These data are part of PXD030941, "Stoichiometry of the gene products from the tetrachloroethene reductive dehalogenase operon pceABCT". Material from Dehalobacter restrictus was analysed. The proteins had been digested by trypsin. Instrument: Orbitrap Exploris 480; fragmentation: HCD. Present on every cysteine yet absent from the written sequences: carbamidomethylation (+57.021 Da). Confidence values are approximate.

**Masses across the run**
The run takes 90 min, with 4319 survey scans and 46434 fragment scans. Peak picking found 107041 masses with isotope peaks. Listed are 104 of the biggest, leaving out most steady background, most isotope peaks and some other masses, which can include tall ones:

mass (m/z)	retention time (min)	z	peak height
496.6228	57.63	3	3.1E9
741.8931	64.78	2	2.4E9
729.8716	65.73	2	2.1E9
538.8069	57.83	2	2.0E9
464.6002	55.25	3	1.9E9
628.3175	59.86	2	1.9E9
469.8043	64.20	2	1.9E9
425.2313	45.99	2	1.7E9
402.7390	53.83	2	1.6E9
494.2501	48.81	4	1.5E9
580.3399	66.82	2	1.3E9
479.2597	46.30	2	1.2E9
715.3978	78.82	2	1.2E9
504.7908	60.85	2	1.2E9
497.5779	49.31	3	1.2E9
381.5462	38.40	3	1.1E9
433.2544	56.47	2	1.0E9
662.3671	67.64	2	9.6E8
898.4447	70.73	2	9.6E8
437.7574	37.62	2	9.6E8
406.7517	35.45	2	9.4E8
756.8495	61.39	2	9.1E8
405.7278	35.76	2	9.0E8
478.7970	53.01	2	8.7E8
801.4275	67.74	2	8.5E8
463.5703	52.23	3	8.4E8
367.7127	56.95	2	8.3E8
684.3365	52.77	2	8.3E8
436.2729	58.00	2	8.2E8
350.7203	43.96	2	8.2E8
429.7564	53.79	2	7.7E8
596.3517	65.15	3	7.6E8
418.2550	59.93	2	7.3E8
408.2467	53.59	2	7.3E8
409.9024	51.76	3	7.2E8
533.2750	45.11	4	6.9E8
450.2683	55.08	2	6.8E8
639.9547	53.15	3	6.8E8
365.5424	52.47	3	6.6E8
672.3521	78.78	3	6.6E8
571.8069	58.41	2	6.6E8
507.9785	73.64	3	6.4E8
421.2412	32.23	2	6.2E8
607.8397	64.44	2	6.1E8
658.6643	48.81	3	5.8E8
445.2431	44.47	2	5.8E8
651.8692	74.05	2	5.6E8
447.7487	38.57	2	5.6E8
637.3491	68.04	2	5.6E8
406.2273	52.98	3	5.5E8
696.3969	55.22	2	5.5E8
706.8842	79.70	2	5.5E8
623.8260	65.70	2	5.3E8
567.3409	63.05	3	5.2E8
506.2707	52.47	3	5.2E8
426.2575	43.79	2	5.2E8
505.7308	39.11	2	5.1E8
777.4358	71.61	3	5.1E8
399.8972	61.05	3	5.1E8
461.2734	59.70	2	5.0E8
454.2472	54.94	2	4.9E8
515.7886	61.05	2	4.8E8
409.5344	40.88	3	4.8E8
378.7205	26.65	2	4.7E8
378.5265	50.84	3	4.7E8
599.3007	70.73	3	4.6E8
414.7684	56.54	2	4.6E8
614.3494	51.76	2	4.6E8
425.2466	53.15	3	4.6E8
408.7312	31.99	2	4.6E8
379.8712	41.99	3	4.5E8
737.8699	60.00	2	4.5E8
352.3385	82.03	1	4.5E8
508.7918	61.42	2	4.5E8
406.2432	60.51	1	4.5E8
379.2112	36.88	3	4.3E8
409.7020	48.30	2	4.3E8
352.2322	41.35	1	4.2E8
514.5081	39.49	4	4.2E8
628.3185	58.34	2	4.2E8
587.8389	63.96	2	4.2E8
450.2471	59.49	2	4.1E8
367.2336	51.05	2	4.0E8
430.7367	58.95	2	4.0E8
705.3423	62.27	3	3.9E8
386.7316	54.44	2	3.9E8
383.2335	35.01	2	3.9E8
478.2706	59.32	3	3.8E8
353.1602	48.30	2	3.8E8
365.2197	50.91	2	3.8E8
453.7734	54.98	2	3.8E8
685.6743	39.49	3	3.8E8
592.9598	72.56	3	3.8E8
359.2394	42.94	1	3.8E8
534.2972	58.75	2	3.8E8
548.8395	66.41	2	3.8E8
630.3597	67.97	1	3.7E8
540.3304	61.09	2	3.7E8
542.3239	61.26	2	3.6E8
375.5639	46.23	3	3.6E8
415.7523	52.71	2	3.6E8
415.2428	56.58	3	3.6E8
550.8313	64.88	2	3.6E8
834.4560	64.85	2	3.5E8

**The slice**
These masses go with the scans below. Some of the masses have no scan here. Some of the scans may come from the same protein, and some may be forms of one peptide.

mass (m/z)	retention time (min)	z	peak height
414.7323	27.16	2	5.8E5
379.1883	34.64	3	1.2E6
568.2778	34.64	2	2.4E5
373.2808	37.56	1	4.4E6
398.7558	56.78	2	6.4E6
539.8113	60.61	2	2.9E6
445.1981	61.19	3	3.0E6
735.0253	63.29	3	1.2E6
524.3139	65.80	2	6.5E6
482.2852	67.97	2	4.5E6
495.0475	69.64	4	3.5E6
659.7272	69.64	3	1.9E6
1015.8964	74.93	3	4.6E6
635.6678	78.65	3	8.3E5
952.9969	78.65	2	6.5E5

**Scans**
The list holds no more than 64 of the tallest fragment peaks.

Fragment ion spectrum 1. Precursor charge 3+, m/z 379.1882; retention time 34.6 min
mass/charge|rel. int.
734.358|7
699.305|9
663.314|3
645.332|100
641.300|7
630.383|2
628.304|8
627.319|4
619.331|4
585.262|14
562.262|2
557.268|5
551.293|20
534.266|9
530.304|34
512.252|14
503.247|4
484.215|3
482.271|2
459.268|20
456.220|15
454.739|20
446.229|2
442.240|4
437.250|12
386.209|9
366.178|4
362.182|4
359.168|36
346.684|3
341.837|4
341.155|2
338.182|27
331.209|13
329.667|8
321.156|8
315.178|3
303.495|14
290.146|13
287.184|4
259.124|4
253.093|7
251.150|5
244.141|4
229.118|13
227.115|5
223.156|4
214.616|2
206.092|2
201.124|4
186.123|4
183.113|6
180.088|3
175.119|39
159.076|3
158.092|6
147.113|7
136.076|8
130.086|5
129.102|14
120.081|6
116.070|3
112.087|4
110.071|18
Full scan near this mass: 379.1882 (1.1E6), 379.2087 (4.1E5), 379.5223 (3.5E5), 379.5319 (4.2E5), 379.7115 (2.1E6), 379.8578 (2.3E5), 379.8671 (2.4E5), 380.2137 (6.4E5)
Interpreted peaks:
112.087  imm. R-NH3
136.076  imm. Y
158.092  y1-NH3
175.119  y1
180.088  b3²⁺
227.115  b2-NH3
244.141  b2
321.156  y2-NH3
338.182  y2
341.155  b3-H2O
359.168  b3
437.250  y3
456.220  b4
534.266  y4-NH3
551.293  y4
557.268  a5
585.262  b5
663.314  y5-NH3
699.305  b6
Peptide: SRDPENVYR
Estimated confidence: 0.99
From: Threonylcarbamoyladenosine tRNA methylthiotransferase MtaB (mtaB, A0A857DGA0)

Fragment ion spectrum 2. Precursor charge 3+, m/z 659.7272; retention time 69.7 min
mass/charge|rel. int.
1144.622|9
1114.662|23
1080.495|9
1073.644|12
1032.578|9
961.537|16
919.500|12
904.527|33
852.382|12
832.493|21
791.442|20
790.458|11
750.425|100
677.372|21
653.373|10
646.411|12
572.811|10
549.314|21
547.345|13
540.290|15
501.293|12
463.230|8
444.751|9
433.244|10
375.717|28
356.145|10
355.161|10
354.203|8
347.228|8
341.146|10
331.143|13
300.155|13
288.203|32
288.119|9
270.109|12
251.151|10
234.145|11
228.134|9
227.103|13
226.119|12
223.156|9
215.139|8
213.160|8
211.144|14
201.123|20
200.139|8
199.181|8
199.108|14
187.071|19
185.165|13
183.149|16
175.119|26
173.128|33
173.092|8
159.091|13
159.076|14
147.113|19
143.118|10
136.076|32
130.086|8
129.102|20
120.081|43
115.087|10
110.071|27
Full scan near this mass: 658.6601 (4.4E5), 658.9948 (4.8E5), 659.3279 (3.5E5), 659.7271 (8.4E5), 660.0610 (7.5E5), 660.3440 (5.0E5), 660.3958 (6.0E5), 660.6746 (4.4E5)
Interpreted peaks:
110.071  imm. H
159.076  a2
175.119  y1
187.071  b2
288.203  y2
300.155  b3
375.717  y6²⁺
463.230  internal PLHD
501.293  b9²⁺
540.290  y4
653.373  y5
750.425  y6
791.442  b7
904.527  b8
1073.644  y9
1114.662  b10
Peptide: GELLIHQLPLIPLHDLR
Estimated confidence: 0.99
From: Nuclease SbcCD subunit D (sbcD, A0A857DHS0)
Likely interfering peptide: DATAEWVSIISK, charge 2, m/z 660.35; its peaks: y1 147.113, y2 234.145, b3 288.119, y3 347.228, y5 547.345, y6 646.411, y7 832.493, y8 961.537, y9 1032.578

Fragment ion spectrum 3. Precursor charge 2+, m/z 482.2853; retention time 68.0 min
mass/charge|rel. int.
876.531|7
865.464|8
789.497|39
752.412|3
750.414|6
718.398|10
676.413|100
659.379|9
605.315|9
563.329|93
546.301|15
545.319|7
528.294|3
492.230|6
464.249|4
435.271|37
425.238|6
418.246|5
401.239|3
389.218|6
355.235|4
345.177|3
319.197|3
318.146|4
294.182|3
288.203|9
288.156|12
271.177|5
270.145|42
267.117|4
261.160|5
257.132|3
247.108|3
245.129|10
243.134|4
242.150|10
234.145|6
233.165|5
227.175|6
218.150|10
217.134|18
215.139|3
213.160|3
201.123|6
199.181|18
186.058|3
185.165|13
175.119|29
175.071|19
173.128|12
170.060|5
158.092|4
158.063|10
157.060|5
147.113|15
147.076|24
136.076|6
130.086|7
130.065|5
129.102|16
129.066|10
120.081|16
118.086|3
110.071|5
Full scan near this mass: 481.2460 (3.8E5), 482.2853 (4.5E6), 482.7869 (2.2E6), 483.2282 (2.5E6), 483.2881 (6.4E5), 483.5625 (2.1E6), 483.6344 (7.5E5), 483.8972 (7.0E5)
Interpreted peaks:
120.081  imm. F
147.076  a2
157.060  b2-H2O
158.092  y1-NH3
173.128  internal SL-CO
175.071  b2
175.119  y1
199.181  internal LL-CO
201.123  internal SL
227.175  internal LL
233.165  internal FL-CO
242.150  internal LQ
261.160  internal FL
270.145  b3-H2O
271.177  y2-NH3
288.156  b3
288.203  y2
355.235  internal LLQ
389.218  internal LQF
401.239  b4
418.246  y3-NH3
435.271  y3
545.319  y4-H2O
546.301  y4-NH3
563.329  y4
676.413  y5
789.497  y6
876.531  y7
Peptide: SSLLQFLR
Estimated confidence: 0.99
From: Threonylcarbamoyladenosine tRNA methylthiotransferase MtaB (mtaB, A0A857DGA0)

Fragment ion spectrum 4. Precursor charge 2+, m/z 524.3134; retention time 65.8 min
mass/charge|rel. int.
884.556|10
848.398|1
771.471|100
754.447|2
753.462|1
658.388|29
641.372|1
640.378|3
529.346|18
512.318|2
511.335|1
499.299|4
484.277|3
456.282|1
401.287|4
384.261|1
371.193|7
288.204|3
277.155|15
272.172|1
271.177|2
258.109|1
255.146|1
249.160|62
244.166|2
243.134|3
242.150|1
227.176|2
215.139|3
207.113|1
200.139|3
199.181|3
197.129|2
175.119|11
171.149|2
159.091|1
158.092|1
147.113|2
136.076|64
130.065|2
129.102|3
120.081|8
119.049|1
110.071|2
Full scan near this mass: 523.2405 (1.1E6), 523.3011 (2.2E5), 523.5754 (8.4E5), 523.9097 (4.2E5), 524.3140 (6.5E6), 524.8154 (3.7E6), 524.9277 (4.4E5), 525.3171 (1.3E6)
Interpreted peaks:
136.076  imm. Y
158.092  y1-NH3
175.119  y1
199.181  internal IL-CO
215.139  internal LE-CO
227.176  internal IL
242.150  internal QI
243.134  internal LE
249.160  a2
258.109  internal EQ
271.177  y2-NH3
277.155  b2
288.204  y2
371.193  internal LEQ
384.261  y3-NH3
401.287  y3
484.277  internal ILEQ
511.335  y4-H2O
512.318  y4-NH3
529.346  y4
640.378  y5-H2O
658.388  y5
753.462  y6-H2O
754.447  y6-NH3
771.471  y6
884.556  y7
Peptide: YILEQILR
Estimated confidence: 0.99
From: Nuclease SbcCD subunit D (sbcD, A0A857DHS0)

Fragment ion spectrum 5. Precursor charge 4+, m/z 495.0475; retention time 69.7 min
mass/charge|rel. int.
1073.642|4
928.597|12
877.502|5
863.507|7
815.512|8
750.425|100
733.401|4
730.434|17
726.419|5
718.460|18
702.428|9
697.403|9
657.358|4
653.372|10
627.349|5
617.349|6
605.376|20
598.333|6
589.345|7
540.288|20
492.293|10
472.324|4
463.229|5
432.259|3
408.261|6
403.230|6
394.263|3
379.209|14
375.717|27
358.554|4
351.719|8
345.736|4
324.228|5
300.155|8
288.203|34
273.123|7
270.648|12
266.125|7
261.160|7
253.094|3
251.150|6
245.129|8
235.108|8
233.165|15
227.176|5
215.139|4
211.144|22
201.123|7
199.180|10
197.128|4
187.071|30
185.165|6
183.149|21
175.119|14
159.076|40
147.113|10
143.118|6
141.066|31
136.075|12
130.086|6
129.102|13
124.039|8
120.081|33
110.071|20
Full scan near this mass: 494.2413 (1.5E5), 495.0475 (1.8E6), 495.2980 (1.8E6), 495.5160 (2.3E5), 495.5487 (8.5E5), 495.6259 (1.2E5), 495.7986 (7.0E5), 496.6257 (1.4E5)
Same neutral mass as scan 2, at another charge and at about the same time. Recurring here: that scan's b3, y1, y2, y4, y5, y6, y6²⁺ and y9.
Interpreted peaks:
110.071  imm. H
159.076  a2
175.119  y1
183.149  internal LP-CO
187.071  b2
199.180  internal LL-CO
211.144  internal LP
227.176  internal LL
251.150  internal IH
253.094  internal HD
266.125  internal HQ
270.648  y4²⁺
288.203  y2
300.155  b3
324.228  internal LPL
358.554  y9³⁺
375.717  y6²⁺
379.209  internal IHQ
403.230  y3
432.259  y7²⁺
463.229  internal PLHD
492.293  internal LIHQ
540.288  y4
605.376  b11-H2O²⁺
653.372  y5
733.401  y6-NH3
750.425  y6
863.507  y7
1073.642  y9
Peptide: GELLIHQLPLIPLHDLR
Estimated confidence: 0.99
From: Nuclease SbcCD subunit D (sbcD, A0A857DHS0)

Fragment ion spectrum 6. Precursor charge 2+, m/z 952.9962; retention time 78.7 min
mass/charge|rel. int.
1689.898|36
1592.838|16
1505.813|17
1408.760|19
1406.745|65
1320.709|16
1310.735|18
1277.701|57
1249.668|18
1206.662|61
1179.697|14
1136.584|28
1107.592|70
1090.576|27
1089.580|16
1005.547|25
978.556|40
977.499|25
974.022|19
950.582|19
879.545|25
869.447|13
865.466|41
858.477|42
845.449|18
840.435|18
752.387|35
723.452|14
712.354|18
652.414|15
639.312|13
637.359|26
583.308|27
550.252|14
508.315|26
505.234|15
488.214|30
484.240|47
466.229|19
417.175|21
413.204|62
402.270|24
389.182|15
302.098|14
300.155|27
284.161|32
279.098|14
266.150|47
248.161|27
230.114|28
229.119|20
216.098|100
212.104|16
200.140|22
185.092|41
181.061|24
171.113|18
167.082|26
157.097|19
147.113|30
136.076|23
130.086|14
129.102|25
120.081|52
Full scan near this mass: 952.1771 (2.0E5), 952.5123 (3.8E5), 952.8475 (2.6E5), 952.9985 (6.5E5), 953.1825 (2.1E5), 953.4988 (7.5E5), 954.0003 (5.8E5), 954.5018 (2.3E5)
Interpreted peaks:
120.081  imm. F
129.102  y1-H2O
130.086  y1-NH3
147.113  y1
157.097  internal PS-CO
167.082  internal PS-H2O
171.113  internal AV
185.092  internal PS
216.098  b2
229.119  internal VE
248.161  y2
266.150  internal PSV-H2O
284.161  internal PSV
300.155  internal VEA
413.204  internal PSVE
484.240  internal PSVEA
508.315  y4
583.308  internal PSVEAV
637.359  y5
752.387  y6
845.449  y15²⁺
865.466  y7
978.556  y8
1089.580  y9-H2O
1090.576  y9-NH3
1107.592  y9
1136.584  b11-NH3
1206.662  y10
1277.701  y11
1406.745  y12
1505.813  y13
1592.838  y14
1689.898  y15
Peptide: SQPSVEAVELLDEFLTK
Estimated confidence: 0.99
From: Nuclease SbcCD subunit D (sbcD, A0A857DHS0)

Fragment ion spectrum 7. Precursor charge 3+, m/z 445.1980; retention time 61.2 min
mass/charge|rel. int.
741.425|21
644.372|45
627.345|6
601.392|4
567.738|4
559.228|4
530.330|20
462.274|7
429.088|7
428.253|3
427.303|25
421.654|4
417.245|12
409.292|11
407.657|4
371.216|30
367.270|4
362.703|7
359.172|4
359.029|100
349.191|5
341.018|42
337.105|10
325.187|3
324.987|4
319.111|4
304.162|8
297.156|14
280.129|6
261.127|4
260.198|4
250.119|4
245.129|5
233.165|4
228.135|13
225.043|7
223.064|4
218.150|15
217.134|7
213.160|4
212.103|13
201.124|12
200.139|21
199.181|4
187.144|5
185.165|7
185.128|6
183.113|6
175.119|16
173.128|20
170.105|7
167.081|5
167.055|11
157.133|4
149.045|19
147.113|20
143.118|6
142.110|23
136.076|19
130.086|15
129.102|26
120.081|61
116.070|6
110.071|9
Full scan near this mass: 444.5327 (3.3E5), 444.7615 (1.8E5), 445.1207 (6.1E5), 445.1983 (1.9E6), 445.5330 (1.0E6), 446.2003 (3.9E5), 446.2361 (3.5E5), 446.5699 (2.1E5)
Interpreted peaks: no ion series assigned
Peptide: unknown

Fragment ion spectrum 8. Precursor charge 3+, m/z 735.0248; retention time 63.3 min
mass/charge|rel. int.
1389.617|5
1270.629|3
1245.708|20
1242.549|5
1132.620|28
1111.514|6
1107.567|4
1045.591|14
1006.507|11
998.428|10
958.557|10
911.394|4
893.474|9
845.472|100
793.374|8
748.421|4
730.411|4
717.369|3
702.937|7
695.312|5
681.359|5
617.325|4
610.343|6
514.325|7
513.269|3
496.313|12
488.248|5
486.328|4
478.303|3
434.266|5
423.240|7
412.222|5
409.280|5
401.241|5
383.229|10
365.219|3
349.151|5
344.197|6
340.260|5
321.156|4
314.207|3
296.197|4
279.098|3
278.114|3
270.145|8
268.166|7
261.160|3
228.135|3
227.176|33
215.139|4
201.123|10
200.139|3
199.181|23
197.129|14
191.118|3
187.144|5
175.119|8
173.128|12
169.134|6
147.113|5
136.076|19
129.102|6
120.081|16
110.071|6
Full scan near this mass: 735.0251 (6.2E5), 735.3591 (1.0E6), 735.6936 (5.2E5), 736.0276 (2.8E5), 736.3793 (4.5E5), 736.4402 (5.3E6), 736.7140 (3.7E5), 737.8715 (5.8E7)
Interpreted peaks:
110.071  imm. H
120.081  imm. F
175.119  y1
187.144  a2
197.129  b2-H2O
215.139  b2
268.166  b3-H2O
488.248  y4
695.312  y12²⁺
793.374  y14²⁺
911.394  y8
998.428  y9
1111.514  y10
1242.549  y11
1389.617  y12
Peptide: LTAFGQPVFMISGNHDSPER
Estimated confidence: 0.90
From: Nuclease SbcCD subunit D (sbcD, A0A857DHS0)

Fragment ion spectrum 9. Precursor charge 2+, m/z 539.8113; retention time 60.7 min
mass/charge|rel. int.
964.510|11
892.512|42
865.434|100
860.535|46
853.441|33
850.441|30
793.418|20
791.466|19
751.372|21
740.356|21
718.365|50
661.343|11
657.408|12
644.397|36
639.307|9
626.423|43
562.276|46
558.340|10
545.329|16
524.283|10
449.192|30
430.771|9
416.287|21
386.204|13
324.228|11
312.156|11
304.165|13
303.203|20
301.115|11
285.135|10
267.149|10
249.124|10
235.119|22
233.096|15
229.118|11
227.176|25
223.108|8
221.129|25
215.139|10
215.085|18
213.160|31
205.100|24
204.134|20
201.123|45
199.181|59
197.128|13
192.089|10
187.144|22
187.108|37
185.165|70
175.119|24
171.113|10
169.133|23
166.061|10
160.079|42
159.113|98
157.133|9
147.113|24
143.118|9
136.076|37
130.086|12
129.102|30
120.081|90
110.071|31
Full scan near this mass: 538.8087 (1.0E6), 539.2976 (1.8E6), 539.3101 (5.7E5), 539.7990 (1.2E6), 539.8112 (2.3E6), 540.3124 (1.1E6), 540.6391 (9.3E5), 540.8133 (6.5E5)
Interpreted peaks:
120.081  imm. F
129.102  y1-H2O
130.086  y1-NH3
147.113  y1
159.113  a2
187.108  b2
303.203  y3
416.287  y4
545.329  y5
644.397  y6
791.466  y7
892.512  y8
Peptide: SVTFVELGVK
Estimated confidence: 0.99
From: Nuclease SbcCD subunit D (sbcD, A0A857DHS0)
Likely interfering peptide: IVFGVIGCGR, charge 2, m/z 539.30; its peaks: y1 175.119, b2 213.160, y4 449.192, y5 562.276, y6 661.343, y7 718.365, y8 865.434

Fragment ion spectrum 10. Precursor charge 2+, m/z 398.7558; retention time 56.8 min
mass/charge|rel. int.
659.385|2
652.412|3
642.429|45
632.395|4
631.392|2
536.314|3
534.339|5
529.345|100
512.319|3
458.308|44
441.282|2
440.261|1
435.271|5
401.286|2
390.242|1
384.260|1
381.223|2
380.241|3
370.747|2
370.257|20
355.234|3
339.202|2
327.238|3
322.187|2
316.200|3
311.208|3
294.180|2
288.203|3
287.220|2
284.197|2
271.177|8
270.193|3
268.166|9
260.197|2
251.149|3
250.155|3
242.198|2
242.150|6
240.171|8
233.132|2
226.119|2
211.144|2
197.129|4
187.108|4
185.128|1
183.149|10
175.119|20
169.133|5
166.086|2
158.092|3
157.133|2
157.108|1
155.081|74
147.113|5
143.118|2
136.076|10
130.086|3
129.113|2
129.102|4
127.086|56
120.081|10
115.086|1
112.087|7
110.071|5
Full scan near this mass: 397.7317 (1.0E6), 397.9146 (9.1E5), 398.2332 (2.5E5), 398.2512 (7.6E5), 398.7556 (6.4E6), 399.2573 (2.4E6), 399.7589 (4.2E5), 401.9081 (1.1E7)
Interpreted peaks:
112.087  imm. R-NH3
127.086  a2
129.113  imm. R
155.081  b2
157.108  y1-H2O
157.133  internal IA-CO
158.092  y1-NH3
175.119  y1
183.149  internal PI-CO
185.128  internal IA
211.144  internal PI
240.171  a3
242.150  internal IAG
250.155  b3-H2O
268.166  b3
270.193  y2-H2O
271.177  y2-NH3
284.197  internal GLL
288.203  y2
311.208  a4
339.202  b4
355.234  internal IAGL
384.260  y3-NH3
390.242  p-NH3²⁺
401.286  y3
441.282  y4-NH3
458.308  y4
512.319  y5-NH3
529.345  y5
642.429  y6
Peptide: GPIAGLLR
Estimated confidence: 0.99
From: Nuclease SbcCD subunit D (sbcD, A0A857DHS0)

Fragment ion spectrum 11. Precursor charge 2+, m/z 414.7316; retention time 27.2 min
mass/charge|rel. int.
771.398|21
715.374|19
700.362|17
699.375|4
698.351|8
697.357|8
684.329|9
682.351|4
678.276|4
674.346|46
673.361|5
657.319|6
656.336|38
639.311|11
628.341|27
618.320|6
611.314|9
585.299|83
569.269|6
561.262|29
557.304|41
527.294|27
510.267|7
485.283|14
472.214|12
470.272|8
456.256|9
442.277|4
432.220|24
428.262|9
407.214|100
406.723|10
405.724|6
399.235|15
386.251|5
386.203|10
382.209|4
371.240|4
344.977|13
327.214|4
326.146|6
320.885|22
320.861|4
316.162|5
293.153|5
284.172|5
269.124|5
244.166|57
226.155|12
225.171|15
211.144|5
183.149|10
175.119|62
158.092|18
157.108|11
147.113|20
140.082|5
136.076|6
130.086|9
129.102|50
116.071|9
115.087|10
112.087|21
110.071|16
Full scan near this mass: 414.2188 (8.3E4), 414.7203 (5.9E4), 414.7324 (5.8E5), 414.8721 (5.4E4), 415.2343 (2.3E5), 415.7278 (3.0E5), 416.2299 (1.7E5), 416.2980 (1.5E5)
Interpreted peaks:
112.087  imm. R-NH3
129.102  y1-H2O
130.086  y1-NH3
147.113  y1
226.155  y2-H2O
244.166  y2
293.153  b5²⁺
327.214  b3
405.724  p-H2O²⁺
428.262  a4
456.256  b4
472.214  internal GREE
557.304  a5
585.299  b5
682.351  b6
697.357  y6-H2O
698.351  y6-NH3
715.374  y6
Peptide: IGREEPK
Estimated confidence: 0.85
Lower-ranked matches: something else [0.15]
From: Nuclease SbcCD subunit D (sbcD, A0A857DHS0)

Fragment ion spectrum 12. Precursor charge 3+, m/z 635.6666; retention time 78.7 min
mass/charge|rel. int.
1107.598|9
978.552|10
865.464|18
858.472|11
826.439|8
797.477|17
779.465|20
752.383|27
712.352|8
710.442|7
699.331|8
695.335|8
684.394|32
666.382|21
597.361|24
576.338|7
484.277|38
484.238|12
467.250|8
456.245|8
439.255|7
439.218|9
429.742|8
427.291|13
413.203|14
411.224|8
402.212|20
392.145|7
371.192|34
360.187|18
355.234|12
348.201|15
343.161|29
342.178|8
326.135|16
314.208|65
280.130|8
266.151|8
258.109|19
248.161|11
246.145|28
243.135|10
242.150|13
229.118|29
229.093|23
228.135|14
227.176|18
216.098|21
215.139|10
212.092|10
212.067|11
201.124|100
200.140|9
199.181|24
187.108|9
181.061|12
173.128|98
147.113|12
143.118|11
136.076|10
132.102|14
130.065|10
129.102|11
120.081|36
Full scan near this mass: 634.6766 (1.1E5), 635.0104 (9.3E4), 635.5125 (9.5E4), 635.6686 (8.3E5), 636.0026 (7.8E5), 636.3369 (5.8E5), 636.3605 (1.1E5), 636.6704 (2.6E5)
The same neutral mass as scan 6, at another charge and at about the same time. Recurring here: that scan's b2, y1, y2, y6, y7, y8 and y9.
Interpreted peaks:
120.081  imm. F
129.102  y1-H2O
147.113  y1
216.098  b2
246.145  y4-NH3²⁺
248.161  y2
699.331  b7
752.383  y6
865.464  y7
978.552  y8
1107.598  y9
Peptide: SQPSVEAVELLDEFLTK
Estimated confidence: 0.99
From: Nuclease SbcCD subunit D (sbcD, A0A857DHS0)

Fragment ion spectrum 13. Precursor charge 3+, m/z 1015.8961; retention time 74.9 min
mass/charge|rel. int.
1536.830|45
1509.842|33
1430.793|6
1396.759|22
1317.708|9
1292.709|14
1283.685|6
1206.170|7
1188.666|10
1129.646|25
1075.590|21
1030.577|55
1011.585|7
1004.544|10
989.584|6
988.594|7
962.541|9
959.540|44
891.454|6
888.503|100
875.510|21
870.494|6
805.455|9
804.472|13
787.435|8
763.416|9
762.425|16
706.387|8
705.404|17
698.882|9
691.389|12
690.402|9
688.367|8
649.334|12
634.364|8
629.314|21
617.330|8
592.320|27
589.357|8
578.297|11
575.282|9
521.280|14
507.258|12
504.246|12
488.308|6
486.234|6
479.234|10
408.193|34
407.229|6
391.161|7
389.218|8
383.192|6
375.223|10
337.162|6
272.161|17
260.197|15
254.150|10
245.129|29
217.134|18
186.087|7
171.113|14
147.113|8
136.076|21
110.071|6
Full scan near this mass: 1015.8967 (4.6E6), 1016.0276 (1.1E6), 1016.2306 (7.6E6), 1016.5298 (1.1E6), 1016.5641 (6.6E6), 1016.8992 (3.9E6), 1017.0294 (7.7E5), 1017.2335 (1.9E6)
Interpreted peaks: no ion series assigned
Peptide: unassigned

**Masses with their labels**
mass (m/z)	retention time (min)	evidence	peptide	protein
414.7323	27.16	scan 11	IGREEPK	sbcD
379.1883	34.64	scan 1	SRDPENVYR	mtaB
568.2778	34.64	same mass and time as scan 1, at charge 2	SRDPENVYR	mtaB
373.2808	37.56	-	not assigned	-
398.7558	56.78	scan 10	GPIAGLLR	sbcD
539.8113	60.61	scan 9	SVTFVELGVK	sbcD
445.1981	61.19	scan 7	not assigned	-
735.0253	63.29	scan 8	LTAFGQPVFMISGNHDSPER	sbcD
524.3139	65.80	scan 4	YILEQILR	sbcD
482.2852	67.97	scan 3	SSLLQFLR	mtaB
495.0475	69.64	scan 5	GELLIHQLPLIPLHDLR	sbcD
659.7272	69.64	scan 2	GELLIHQLPLIPLHDLR	sbcD
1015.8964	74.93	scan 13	not assigned	-
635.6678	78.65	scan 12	SQPSVEAVELLDEFLTK	sbcD
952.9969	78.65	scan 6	SQPSVEAVELLDEFLTK	sbcD

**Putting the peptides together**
- Scans 1 and 3: 2 peptides of Threonylcarbamoyladenosine tRNA methylthiotransferase MtaB (mtaB, A0A857DGA0). These scans cover residues 132-139 and 213-221 of its 482 residues.
- Scans 2, 4, 5, 6, 8, 9, 10, 11 and 12: 7 peptides of Nuclease SbcCD subunit D (sbcD, A0A857DHS0). These scans cover residues 26-33, 53-89, 244-270 and 274-288 of its 383 residues.